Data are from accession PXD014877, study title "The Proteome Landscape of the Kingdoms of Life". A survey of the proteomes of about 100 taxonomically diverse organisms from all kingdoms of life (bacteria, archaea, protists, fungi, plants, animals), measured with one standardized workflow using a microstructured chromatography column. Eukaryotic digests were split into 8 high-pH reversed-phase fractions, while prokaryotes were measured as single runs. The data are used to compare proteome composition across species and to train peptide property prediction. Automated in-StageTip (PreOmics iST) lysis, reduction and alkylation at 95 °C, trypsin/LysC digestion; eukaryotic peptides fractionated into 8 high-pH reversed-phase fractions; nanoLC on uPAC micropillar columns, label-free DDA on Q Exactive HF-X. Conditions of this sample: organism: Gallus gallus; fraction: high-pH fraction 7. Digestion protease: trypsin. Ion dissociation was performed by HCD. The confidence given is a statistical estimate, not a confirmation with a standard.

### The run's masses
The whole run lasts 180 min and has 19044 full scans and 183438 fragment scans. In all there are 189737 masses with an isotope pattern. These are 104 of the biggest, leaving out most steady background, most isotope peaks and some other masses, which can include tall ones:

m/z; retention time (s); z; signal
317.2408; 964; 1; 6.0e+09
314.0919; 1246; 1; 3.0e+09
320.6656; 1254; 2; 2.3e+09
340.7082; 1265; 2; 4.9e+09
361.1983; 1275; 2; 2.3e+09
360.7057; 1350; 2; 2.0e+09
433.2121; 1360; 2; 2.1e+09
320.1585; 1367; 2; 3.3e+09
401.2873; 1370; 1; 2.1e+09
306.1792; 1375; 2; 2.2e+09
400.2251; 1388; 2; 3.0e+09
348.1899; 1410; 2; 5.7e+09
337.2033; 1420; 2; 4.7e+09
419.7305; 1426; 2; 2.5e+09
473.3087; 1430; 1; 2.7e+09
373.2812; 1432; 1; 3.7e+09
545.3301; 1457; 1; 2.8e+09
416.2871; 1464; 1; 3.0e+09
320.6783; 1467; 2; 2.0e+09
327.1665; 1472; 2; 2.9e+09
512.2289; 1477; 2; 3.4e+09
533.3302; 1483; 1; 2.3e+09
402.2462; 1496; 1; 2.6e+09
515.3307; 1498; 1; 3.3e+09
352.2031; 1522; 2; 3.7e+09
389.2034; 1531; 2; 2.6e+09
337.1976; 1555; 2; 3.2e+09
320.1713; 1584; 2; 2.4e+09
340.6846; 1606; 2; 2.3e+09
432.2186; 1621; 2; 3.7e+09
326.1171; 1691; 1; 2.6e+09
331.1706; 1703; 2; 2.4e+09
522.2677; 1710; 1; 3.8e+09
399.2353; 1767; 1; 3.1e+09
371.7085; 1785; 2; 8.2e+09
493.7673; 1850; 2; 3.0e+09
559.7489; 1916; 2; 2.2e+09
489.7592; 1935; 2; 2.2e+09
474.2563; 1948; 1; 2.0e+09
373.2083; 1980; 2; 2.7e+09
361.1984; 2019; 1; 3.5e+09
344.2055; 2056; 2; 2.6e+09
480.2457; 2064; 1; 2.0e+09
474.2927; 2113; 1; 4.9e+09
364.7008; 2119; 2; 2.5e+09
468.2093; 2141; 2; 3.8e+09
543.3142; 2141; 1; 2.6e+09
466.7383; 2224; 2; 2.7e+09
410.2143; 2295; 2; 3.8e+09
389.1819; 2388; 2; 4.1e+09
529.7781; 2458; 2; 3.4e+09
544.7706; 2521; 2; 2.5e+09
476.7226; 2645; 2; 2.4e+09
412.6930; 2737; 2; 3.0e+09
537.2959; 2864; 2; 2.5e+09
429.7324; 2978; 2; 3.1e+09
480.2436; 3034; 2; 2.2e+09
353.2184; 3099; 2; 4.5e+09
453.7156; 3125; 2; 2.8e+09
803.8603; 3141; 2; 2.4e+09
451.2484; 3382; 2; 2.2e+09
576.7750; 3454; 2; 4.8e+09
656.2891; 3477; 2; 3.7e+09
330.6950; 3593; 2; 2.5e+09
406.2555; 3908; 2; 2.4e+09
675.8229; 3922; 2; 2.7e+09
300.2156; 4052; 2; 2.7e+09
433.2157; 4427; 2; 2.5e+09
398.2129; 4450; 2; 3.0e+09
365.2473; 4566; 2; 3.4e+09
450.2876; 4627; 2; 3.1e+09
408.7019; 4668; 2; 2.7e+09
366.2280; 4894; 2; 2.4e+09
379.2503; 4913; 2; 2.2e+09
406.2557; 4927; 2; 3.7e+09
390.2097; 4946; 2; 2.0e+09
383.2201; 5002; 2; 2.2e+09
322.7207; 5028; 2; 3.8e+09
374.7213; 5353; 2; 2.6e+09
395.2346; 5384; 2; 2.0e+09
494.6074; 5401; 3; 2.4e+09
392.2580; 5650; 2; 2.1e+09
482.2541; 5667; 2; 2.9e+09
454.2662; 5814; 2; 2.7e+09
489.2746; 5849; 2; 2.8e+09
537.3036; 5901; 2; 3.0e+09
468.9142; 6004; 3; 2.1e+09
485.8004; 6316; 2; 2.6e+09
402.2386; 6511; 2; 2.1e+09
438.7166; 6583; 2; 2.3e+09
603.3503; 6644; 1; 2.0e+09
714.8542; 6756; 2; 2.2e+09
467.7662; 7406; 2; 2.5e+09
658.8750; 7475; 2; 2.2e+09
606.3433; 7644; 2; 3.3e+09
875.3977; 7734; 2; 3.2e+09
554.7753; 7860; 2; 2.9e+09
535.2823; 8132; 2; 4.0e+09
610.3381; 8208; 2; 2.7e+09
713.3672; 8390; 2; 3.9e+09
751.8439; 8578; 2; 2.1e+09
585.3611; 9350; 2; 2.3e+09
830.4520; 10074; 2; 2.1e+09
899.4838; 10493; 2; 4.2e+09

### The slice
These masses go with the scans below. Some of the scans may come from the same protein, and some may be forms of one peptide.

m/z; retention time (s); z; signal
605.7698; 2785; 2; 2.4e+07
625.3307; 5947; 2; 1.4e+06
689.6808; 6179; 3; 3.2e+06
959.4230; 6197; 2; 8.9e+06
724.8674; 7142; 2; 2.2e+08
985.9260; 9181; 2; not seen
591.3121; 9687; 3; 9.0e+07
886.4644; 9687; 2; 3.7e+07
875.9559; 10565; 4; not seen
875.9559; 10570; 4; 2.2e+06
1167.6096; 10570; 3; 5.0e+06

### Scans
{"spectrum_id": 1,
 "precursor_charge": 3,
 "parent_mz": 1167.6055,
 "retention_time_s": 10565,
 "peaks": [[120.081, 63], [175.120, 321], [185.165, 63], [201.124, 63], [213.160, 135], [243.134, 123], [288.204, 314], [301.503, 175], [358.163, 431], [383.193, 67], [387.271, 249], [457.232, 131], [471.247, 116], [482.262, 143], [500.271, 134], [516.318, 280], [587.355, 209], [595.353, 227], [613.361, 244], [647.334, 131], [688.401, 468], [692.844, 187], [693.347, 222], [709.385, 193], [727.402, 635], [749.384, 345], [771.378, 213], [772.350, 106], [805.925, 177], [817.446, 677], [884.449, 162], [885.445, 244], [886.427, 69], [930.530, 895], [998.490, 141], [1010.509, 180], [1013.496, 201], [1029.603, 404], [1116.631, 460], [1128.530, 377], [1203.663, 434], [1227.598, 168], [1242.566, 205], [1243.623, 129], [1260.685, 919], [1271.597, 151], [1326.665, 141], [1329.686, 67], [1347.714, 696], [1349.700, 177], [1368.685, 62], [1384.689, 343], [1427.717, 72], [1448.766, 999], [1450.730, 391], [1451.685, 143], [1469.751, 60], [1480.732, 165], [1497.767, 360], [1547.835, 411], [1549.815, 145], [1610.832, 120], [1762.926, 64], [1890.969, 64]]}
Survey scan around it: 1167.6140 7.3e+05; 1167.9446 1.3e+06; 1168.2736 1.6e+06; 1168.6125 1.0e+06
Assignments: 1448.766 y14 | 1260.685 y12 | 930.530 y8 | 1347.714 y13 | 817.446 y7 | 727.402 b7 | 688.401 y6 | 1116.631 y10 | 1203.663 y11 | 358.163 internal IED | 1547.835 y15 | 1029.603 y9 | 1497.767 b14 | 1384.689 b13 | 175.120 y1 | 288.204 y2 | 516.318 y4 | 387.271 y3 | 613.361 b6 | 595.353 b6-H2O | 587.355 y5 | 709.385 b7-H2O | 1010.509 b10 | 1480.732 b14-NH3 | 1271.597 b12 | 482.262 b5-H2O | 213.160 b2 | 500.271 b5 | 457.232 internal IEDV | 243.134 internal IE | 471.247 internal IIED | 1890.969 y18 | 185.165 a2 | 201.124 internal VT
Peptide matches:
* LVEGTINPGETC[+57.0215]LIIEDVVTSGSSVLETAEVLR	almost certain, 99%
From: Uridine 5'-monophosphate synthase (RCJMB04_1g10, Q5ZMR2)

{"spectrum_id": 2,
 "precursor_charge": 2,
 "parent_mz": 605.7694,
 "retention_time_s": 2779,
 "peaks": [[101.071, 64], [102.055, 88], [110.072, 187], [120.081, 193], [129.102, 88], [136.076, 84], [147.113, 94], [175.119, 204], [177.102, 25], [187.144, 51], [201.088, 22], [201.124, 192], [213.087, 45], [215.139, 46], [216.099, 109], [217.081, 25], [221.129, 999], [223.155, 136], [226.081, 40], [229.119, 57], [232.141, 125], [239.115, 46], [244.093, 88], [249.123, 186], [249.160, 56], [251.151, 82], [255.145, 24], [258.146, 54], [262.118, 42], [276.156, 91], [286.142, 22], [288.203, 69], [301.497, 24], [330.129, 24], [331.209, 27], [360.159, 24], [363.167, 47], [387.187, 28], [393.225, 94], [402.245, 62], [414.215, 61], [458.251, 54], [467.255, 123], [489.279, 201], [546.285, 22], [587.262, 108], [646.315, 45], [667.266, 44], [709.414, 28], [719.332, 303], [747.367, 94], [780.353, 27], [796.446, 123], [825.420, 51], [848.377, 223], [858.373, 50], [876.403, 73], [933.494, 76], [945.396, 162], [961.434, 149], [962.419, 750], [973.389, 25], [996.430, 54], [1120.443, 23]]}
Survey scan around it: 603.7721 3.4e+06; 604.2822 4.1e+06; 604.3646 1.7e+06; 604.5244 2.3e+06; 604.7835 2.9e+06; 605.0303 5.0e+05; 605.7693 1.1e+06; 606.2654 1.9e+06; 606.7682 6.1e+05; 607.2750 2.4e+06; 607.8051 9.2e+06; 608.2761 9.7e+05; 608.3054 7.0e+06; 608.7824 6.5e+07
Assignments: 221.129 a2 | 962.419 y9 | 719.332 y7 | 848.377 y8 | 175.119 y1 | 489.279 y5 | 120.081 imm(F) | 249.123 b2 | 945.396 y9-NH3 | 232.141 y2 | 216.099 internal NE-CO | 244.093 internal NE | 102.055 imm(E) | 402.245 y4 | 258.146 internal SAV | 363.167 b3 | 262.118 internal FN | 226.081 internal NE-H2O | 331.209 y3
Peptide matches:
* TFNEDDSAVGR	almost certain, 99%
From: Bromodomain adjacent to zinc finger domain 2A (BAZ2A, A0A8V1A3T5)

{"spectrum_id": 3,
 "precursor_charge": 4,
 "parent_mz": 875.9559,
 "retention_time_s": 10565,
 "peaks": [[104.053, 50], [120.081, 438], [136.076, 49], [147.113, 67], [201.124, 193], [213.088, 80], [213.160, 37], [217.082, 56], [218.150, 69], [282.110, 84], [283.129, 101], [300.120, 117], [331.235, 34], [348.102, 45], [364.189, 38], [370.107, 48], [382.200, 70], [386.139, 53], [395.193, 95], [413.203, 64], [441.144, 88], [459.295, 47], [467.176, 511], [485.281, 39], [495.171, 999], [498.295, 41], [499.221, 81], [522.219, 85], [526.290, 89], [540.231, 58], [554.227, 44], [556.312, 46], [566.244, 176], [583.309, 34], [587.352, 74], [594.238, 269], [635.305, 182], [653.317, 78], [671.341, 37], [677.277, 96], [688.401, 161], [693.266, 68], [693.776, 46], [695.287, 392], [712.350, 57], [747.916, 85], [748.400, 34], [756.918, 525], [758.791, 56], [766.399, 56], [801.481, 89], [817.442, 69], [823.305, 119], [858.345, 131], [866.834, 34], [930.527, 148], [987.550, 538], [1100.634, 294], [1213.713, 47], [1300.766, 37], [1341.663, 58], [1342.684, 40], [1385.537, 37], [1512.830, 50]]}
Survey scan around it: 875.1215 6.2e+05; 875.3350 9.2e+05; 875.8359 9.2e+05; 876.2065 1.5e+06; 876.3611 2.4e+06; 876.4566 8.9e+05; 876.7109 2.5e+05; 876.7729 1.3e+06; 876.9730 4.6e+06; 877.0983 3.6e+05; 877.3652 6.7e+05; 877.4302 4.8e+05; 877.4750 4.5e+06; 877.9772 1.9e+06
The same neutral mass as scan 1, at another charge and at about the same time. Shared peaks include that scan's b2, y5, y6, y7 and y8.
Assignments: 688.401 y6 | 930.527 y8 | 587.352 y5 | 817.442 y7 | 213.160 b2
Peptide matches:
* LVEGTINPGETC[+57.0215]LIIEDVVTSGSSVLETAEVLR	about even, 60%
From: Uridine 5'-monophosphate synthase (RCJMB04_1g10, Q5ZMR2), if the peptide is right

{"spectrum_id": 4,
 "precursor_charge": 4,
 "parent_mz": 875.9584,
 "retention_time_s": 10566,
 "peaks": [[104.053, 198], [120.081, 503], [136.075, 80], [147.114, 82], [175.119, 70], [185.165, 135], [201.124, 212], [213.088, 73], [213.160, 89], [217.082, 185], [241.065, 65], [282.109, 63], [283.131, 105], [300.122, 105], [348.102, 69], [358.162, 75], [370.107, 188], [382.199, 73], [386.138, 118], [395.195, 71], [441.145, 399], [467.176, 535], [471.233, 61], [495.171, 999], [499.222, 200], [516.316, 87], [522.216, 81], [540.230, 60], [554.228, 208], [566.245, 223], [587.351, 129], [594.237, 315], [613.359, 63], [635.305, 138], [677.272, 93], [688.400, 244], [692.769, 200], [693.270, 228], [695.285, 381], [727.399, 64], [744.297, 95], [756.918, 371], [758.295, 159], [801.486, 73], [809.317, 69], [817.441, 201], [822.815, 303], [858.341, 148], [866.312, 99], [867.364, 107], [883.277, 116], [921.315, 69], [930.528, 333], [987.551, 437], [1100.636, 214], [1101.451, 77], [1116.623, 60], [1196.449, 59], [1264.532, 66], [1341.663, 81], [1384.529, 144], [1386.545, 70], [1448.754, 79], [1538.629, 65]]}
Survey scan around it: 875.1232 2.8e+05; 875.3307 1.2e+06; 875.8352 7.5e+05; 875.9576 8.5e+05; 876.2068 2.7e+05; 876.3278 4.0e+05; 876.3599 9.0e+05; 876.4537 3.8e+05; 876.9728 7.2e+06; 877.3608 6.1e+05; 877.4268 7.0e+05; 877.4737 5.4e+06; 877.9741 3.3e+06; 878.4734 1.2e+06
Same neutral mass as scan 1, in a different charge state and at about the same time. The peaks in common include scan 1's y1, y4, y5, y6, y7, y8, y10 and y14.
Assignments: 930.528 y8 | 688.400 y6 | 817.441 y7 | 185.165 a2 | 587.351 y5 | 213.160 b2 | 516.316 y4 | 1448.754 y14 | 175.119 y1 | 727.399 b7 | 613.359 b6 | 1116.623 y10
Peptide matches:
* LVEGTINPGETC[+57.0215]LIIEDVVTSGSSVLETAEVLR	highly likely, 90%
From: Uridine 5'-monophosphate synthase (RCJMB04_1g10, Q5ZMR2)

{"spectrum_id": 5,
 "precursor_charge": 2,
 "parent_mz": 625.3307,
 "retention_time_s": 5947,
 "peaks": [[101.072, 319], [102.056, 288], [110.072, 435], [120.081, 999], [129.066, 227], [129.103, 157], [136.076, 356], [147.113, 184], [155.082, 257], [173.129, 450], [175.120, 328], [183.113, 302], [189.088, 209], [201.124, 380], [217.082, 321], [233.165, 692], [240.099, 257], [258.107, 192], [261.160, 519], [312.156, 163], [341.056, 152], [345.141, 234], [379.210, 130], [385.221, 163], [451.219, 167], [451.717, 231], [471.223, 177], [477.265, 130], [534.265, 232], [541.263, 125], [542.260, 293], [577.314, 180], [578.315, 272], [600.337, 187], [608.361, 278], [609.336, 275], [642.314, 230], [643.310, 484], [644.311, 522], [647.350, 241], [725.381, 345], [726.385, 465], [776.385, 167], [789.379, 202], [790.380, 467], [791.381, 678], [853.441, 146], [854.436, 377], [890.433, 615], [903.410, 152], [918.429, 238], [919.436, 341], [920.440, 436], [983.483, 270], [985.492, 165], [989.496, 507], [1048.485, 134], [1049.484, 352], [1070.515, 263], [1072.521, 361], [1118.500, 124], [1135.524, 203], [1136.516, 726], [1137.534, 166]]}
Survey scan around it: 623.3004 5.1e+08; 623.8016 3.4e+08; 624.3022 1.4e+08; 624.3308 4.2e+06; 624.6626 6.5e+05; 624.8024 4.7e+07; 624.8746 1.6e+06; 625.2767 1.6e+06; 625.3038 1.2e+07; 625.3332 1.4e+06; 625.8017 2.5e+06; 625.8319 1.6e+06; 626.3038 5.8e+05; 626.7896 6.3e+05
Assignments: 120.081 imm(F) | 233.165 a2 | 890.433 y8 | 261.160 b2 | 989.496 y9 | 175.120 y1 | 102.056 imm(E) | 647.350 y6 | 534.265 y5 | 471.223 internal NELN | 776.385 y7
Peptide matches:
* FLVNELNSSAR	almost certain, 99%
From: Bromodomain adjacent to zinc finger domain 2A (BAZ2A, A0A8V1A3T5)

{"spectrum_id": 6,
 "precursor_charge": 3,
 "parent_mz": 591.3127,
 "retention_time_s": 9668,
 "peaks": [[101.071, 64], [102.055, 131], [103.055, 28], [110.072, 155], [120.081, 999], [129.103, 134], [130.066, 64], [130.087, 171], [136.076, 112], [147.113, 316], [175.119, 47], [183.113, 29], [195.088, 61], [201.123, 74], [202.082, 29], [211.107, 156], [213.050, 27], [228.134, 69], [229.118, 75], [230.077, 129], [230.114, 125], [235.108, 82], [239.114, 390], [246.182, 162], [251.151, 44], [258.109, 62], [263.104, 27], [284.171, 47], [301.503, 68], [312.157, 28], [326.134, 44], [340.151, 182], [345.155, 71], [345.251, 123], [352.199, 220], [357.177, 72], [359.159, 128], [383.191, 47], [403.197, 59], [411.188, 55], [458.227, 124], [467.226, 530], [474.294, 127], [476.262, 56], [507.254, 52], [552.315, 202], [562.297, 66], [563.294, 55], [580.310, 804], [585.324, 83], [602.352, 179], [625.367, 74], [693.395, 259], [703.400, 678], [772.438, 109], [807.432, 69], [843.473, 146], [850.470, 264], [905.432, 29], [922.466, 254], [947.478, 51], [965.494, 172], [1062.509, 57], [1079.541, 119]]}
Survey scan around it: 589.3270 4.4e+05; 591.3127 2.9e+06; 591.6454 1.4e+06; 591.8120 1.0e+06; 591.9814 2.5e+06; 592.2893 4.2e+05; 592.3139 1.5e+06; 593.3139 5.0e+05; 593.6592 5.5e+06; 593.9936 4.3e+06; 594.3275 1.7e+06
Assignments: 120.081 imm(F) | 580.310 b5 | 703.400 y6 | 467.226 b4 | 239.114 b2 | 147.113 y1 | 850.470 y7 | 693.395 b6 | 922.466 b8 | 352.199 b3 | 552.315 a5 | 602.352 y5 | 965.494 y8 | 130.087 y1-NH3 | 246.182 y2 | 110.072 imm(H) | 129.103 y1-H2O | 102.055 imm(E) | 230.077 internal ND | 359.159 internal TQE | 474.294 y4 | 230.114 internal TQ | 458.227 internal TQEV | 345.251 y3 | 1079.541 y9 | 585.324 y5-NH3 | 235.108 internal DF-CO | 229.118 internal ID | 201.123 internal ID-CO | 357.177 internal QEV | 807.432 b7 | 228.134 internal LN | 562.297 b5-H2O | 101.071 imm(Q) | 258.109 internal QE | 1062.509 y9-NH3 | 947.478 y8-H2O | 251.151 internal HI | 905.432 b8-NH3 | 202.082 internal ND-CO | 263.104 internal DF
Peptide matches:
* THIDILNDFTQEVVK	almost certain, 99%
From: Uridine 5'-monophosphate synthase (RCJMB04_1g10, Q5ZMR2)

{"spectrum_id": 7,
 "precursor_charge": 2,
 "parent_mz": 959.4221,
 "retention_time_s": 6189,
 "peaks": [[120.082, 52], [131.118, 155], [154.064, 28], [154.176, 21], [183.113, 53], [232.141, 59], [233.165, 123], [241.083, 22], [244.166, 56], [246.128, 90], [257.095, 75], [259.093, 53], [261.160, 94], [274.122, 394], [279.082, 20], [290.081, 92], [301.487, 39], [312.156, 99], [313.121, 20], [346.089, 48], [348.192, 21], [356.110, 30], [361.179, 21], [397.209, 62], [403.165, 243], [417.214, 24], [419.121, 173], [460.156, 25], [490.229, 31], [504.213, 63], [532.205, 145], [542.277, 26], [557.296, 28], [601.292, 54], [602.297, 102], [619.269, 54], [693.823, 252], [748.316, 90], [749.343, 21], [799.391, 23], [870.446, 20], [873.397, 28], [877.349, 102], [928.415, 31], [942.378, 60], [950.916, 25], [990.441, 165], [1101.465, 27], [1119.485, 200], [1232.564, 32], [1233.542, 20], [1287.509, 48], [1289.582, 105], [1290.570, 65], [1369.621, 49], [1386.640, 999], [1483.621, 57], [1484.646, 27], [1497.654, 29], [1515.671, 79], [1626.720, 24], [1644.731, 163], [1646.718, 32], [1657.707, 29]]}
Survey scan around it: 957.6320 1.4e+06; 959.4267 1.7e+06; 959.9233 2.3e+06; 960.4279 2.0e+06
Assignments: 1386.640 y12 | 274.122 b2 | 693.823 y12^2+ | 403.165 b3 | 1119.485 y9 | 419.121 internal C[+57.0215]EE | 990.441 y8 | 1644.731 y14 | 532.205 b4 | 1289.582 y11 | 877.349 y7 | 290.081 internal C[+57.0215]E | 246.128 a2 | 748.316 y6 | 1515.671 y13 | 504.213 a4 | 397.209 internal EPGL | 232.141 y2 | 619.269 y5 | 259.093 internal EE | 1369.621 y12-NH3 | 1232.564 y10 | 490.229 y4 | 928.415 b8 | 1497.654 y13-H2O | 1101.465 y9-H2O | 950.916 parent-NH3^2+ | 1626.720 y14-H2O | 241.083 internal EE-H2O | 361.179 y3 | 749.343 y13-H2O^2+
Peptide matches:
* LC[+57.0215]EEPGLELEEEEEGR	almost certain, 99%
From: Bromodomain adjacent to zinc finger domain 2A (BAZ2A, A0A8V1A3T5)

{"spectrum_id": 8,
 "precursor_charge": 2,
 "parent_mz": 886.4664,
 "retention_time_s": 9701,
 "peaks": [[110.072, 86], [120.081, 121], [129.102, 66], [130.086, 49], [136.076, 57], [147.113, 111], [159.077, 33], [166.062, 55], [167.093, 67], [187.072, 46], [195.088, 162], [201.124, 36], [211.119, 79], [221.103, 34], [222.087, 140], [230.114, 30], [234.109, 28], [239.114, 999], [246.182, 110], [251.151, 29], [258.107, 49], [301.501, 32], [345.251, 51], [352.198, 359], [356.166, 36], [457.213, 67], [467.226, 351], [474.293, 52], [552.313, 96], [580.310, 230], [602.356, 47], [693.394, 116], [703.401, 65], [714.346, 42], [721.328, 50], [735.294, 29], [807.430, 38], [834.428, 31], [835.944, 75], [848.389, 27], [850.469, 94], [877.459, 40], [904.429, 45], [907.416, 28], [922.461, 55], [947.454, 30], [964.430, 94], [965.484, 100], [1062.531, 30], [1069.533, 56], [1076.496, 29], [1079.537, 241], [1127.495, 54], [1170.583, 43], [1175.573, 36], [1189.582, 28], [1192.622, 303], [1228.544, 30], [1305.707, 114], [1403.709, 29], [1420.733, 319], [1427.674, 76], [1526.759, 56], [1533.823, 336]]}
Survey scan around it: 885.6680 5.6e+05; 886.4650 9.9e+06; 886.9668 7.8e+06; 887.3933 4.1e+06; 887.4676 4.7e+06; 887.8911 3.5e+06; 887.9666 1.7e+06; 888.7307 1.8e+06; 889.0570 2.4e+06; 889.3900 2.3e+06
Same neutral mass as scan 6, in a different charge state. Shared peaks include that scan's y1, y2, y3, y4, y5, y6, y7 and y9.
Assignments: 239.114 b2 | 352.198 b3 | 467.226 b4 | 1533.823 y13 | 1420.733 y12 | 1192.622 y10 | 1079.537 y9 | 580.310 b5 | 120.081 imm(F) | 693.394 b6 | 1305.707 y11 | 147.113 y1 | 246.182 y2 | 552.313 a5 | 850.469 y7 | 110.072 imm(H) | 211.119 a2 | 1427.674 b12 | 835.944 y14^2+ | 129.102 y1-H2O | 703.401 y6 | 1069.533 b9 | 1526.759 b13 | 922.461 b8 | 474.293 y4 | 345.251 y3 | 258.107 internal QE | 130.086 y1-NH3 | 602.356 y5 | 1170.583 b10 | 714.346 b12^2+ | 877.459 parent-H2O^2+ | 807.430 b7 | 221.103 b2-H2O | 230.114 internal TQ | 251.151 internal HI | 1403.709 y12-NH3
Peptide matches:
* THIDILNDFTQEVVK	almost certain, 99%
From: Uridine 5'-monophosphate synthase (RCJMB04_1g10, Q5ZMR2)

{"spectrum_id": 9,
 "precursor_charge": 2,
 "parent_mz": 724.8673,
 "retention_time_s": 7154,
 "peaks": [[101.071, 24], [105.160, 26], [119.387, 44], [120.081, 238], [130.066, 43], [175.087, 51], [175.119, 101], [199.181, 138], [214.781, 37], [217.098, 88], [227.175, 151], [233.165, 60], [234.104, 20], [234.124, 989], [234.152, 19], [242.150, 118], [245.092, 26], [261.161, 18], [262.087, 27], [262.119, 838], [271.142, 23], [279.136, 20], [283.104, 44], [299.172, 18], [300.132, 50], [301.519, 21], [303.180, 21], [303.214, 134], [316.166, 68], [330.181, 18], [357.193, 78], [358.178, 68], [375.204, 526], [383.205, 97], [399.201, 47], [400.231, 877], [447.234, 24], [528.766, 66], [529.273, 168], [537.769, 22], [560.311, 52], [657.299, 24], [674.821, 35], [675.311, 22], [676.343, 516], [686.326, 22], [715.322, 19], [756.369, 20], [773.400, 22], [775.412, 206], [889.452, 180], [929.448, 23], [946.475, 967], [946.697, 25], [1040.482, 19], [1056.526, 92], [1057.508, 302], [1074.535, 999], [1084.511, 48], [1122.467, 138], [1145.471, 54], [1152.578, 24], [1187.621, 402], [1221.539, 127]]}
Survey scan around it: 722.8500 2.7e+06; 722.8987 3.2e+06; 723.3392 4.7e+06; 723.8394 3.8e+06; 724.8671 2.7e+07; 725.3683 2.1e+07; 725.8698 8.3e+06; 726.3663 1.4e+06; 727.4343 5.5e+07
Assignments: 1074.535 y10 | 234.124 a2 | 946.475 y9 | 400.231 y4 | 262.119 b2 | 375.204 b3 | 676.343 y6 | 1187.621 y11 | 1057.508 y10-NH3 | 120.081 imm(F) | 775.412 y7 | 889.452 y8 | 529.273 y5 | 242.150 internal IQ | 175.119 y1 | 383.205 y4-NH3 | 1056.526 y10-H2O | 357.193 b3-H2O | 358.178 b3-NH3 | 528.766 y10-H2O^2+ | 233.165 internal FI-CO | 300.132 internal QGN | 399.201 internal QGNV | 245.092 b2-NH3 | 657.299 b6-NH3 | 101.071 imm(Q) | 929.448 y9-NH3 | 271.142 internal GNV | 537.769 y10^2+ | 773.400 b7 | 303.180 y3 | 756.369 b7-NH3 | 299.172 internal IQG | 261.161 internal FI
Peptide matches:
* NFIQGNVFEPGAR	almost certain, 99%
From: Uridine 5'-monophosphate synthase (RCJMB04_1g10, Q5ZMR2)

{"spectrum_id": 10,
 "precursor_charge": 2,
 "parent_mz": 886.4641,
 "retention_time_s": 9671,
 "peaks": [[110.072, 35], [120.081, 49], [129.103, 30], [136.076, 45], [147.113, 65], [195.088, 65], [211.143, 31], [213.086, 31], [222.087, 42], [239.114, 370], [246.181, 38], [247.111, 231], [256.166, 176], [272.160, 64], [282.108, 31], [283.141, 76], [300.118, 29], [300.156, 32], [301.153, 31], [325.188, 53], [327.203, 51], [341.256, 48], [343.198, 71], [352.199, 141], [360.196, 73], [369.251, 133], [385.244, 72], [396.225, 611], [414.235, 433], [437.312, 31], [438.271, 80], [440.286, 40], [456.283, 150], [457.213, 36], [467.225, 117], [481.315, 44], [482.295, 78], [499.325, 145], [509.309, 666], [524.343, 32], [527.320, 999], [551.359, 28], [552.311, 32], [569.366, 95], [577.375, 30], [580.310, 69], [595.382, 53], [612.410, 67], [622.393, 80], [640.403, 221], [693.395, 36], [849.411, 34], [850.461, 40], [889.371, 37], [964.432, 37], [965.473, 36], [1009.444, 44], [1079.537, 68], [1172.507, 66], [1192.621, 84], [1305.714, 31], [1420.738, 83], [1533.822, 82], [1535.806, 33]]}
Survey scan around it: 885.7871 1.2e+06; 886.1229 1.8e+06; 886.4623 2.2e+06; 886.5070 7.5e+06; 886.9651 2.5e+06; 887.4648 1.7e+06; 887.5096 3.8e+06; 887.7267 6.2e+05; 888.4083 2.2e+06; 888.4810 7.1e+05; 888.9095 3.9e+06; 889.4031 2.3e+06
Same neutral mass as scan 6, at another charge and at about the same time. Recurring here: that scan's b3, b4, b5, b6, y1, y2, y7 and y9.
Assignments: 239.114 b2 | 456.283 y4-H2O | 352.199 b3 | 467.225 b4 | 1192.621 y10 | 1420.738 y12 | 1533.822 y13 | 580.310 b5 | 1079.537 y9 | 147.113 y1 | 120.081 imm(F) | 850.461 y7 | 246.181 y2 | 693.395 b6 | 110.072 imm(H) | 552.311 a5 | 1305.714 y11 | 129.103 y1-H2O
Peptide matches:
* THIDILNDFTQEVVK	almost certain, 99%
From: Uridine 5'-monophosphate synthase (RCJMB04_1g10, Q5ZMR2)

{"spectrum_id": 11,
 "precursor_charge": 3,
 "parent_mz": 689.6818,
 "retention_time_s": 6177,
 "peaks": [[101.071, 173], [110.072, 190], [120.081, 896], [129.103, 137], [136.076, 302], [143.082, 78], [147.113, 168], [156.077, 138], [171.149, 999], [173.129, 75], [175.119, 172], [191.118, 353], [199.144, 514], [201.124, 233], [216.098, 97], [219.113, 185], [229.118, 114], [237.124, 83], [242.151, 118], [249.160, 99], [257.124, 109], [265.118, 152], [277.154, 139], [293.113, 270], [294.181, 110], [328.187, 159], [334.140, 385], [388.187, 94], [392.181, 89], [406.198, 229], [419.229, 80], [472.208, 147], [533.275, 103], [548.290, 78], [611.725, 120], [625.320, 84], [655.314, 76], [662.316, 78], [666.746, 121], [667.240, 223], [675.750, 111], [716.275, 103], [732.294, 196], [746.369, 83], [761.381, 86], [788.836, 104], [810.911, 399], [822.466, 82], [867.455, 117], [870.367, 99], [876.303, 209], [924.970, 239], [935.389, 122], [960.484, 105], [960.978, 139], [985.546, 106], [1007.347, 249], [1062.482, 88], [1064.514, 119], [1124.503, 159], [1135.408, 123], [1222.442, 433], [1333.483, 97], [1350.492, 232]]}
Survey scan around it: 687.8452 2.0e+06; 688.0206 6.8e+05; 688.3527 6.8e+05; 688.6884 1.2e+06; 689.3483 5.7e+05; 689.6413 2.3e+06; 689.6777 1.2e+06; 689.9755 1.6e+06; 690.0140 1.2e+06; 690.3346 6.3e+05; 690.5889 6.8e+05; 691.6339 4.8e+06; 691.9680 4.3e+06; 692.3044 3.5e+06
Assignments: 120.081 imm(F) | 810.911 y14^2+ | 334.140 b3 | 191.118 a2 | 136.076 imm(Y) | 924.970 y16^2+ | 110.072 imm(H) | 219.113 b2 | 101.071 imm(Q) | 147.113 y1 | 277.154 y2-NH3 | 960.978 y17^2+ iso1 | 129.103 y1-H2O | 1064.514 y9 | 867.455 y15^2+ | 294.181 y2 | 960.484 y17^2+ | 625.320 y10^2+
Peptide matches:
* FADIGNTVK[+57.0215]HQYEGGVFK	about even, 40%
From: Uridine 5'-monophosphate synthase (RCJMB04_1g10, Q5ZMR2), if the peptide is right

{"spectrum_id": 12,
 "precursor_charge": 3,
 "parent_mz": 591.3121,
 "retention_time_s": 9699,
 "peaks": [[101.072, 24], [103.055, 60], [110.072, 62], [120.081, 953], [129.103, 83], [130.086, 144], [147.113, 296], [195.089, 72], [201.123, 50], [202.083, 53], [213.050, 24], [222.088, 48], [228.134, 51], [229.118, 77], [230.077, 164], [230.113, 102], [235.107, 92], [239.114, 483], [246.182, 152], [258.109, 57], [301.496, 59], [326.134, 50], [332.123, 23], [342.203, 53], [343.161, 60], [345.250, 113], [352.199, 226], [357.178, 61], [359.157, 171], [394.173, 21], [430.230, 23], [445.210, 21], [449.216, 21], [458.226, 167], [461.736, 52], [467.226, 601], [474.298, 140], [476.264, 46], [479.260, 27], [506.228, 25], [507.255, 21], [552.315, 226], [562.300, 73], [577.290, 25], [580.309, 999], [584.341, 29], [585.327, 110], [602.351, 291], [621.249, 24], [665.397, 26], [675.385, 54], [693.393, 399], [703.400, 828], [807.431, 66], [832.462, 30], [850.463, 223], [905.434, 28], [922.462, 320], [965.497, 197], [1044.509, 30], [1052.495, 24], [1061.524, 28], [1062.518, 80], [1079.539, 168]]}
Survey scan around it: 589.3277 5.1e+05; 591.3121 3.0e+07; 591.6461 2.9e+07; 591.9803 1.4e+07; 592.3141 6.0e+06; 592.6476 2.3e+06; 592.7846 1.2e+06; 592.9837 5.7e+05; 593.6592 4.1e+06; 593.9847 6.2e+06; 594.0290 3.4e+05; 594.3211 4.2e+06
Same neutral mass as scan 10, in a different charge state and at about the same time. Shared peaks include scan 10's b3, b4, b5, b6, y1, y2, y7 and y9.
Assignments: 580.309 b5 | 120.081 imm(F) | 703.400 y6 | 467.226 b4 | 239.114 b2 | 693.393 b6 | 922.462 b8 | 147.113 y1 | 602.351 y5 | 552.315 a5 | 352.199 b3 | 850.463 y7 | 965.497 y8 | 359.157 internal TQE | 1079.539 y9 | 458.226 internal TQEV | 230.077 internal ND | 246.182 y2 | 130.086 y1-NH3 | 474.298 y4 | 345.250 y3 | 585.327 y5-NH3 | 230.113 internal TQ | 129.103 y1-H2O | 1062.518 y9-NH3 | 229.118 internal ID | 562.300 b5-H2O | 807.431 b7 | 110.072 imm(H) | 357.178 internal QEV | 343.161 internal LND | 258.109 internal QE | 675.385 b6-H2O | 202.083 internal ND-CO | 342.203 internal IDI | 461.736 b8^2+ | 228.134 internal LN | 201.123 internal ID-CO | 832.462 y7-H2O | 584.341 y5-H2O | 905.434 b8-NH3 | 1061.524 y9-H2O | 479.260 internal HIDI | 665.397 a6 | 506.228 internal FTQE | 101.072 imm(Q) | 449.216 b4-H2O
Peptide matches:
* THIDILNDFTQEVVK	almost certain, 99%
From: Uridine 5'-monophosphate synthase (RCJMB04_1g10, Q5ZMR2)

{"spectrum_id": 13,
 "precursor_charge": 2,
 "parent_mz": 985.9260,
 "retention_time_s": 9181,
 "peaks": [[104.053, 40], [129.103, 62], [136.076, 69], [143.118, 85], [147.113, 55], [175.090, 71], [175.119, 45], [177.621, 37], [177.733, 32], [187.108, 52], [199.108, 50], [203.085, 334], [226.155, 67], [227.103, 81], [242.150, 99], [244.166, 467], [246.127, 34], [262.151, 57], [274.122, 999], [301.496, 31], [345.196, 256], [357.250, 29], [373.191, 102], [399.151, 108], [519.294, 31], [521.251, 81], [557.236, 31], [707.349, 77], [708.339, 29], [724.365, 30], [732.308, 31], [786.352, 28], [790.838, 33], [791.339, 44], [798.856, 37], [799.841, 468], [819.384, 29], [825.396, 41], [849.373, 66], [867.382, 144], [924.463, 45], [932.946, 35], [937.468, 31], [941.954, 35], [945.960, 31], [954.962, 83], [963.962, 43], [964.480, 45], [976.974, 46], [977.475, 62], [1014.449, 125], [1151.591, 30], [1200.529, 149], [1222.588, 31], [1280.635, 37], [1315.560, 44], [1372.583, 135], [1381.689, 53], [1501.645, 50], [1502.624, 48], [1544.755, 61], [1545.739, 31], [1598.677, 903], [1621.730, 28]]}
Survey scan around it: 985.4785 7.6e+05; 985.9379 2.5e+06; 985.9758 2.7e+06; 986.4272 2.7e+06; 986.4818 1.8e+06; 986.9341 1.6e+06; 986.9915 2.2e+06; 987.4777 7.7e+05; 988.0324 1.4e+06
Assignments: 274.122 b3 | 1598.677 y13 | 799.841 y13^2+ | 203.085 b2 | 345.196 a4 | 1200.529 y9 | 867.382 y7 | 1372.583 y11 | 1014.449 y8 | 399.151 internal PEGD | 373.191 b4 | 242.150 internal AAV | 227.103 internal PE | 521.251 y4 | 707.349 y6 | 175.090 a2 | 849.373 y14^2+ | 262.151 y2 | 187.108 internal SV | 199.108 internal PE-CO | 175.119 y1 | 1315.560 y10 | 791.339 y13-H2O^2+ iso1 | 104.053 imm(M) | 246.127 a3 | 790.838 y13-H2O^2+
Peptide matches:
* MAAVPEGDWFC[+57.0215]SVC[+57.0215]VSR	highly likely, 90%
From: Bromodomain adjacent to zinc finger domain 2A (BAZ2A, A0A8V1A3T5)

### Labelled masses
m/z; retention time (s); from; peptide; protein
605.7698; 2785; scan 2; TFNEDDSAVGR; BAZ2A
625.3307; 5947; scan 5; FLVNELNSSAR; BAZ2A
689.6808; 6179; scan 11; FADIGNTVK[+57.0215]HQYEGGVFK (only a guess); Uridine 5'-monophosphate synthase (Q5ZMR2), if the peptide is right
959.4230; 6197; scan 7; LC[+57.0215]EEPGLELEEEEEGR; BAZ2A
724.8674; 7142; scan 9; NFIQGNVFEPGAR; Uridine 5'-monophosphate synthase (Q5ZMR2)
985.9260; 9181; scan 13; MAAVPEGDWFC[+57.0215]SVC[+57.0215]VSR; BAZ2A
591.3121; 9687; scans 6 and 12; THIDILNDFTQEVVK; Uridine 5'-monophosphate synthase (Q5ZMR2)
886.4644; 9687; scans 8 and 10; THIDILNDFTQEVVK; Uridine 5'-monophosphate synthase (Q5ZMR2)
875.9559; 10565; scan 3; LVEGTINPGETC[+57.0215]LIIEDVVTSGSSVLETAEVLR (uncertain); Uridine 5'-monophosphate synthase (Q5ZMR2), if the peptide is right
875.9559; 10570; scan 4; LVEGTINPGETC[+57.0215]LIIEDVVTSGSSVLETAEVLR; Uridine 5'-monophosphate synthase (Q5ZMR2)
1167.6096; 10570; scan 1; LVEGTINPGETC[+57.0215]LIIEDVVTSGSSVLETAEVLR; Uridine 5'-monophosphate synthase (Q5ZMR2)

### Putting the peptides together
- Scans 1, 4, 6, 8, 9, 10 and 12: 3 peptides of Uridine 5'-monophosphate synthase (RCJMB04_1g10, Q5ZMR2). These scans cover residues 106-138, 197-209 and 279-293 of its 479 residues. Scans 3 and 11 may belong here too.
- Scans 2, 5, 7 and 13: 4 peptides of Bromodomain adjacent to zinc finger domain 2A (BAZ2A, A0A8V1A3T5). These scans cover residues 911-921, 979-994, 1639-1655 and 1789-1799 of its 1822 residues.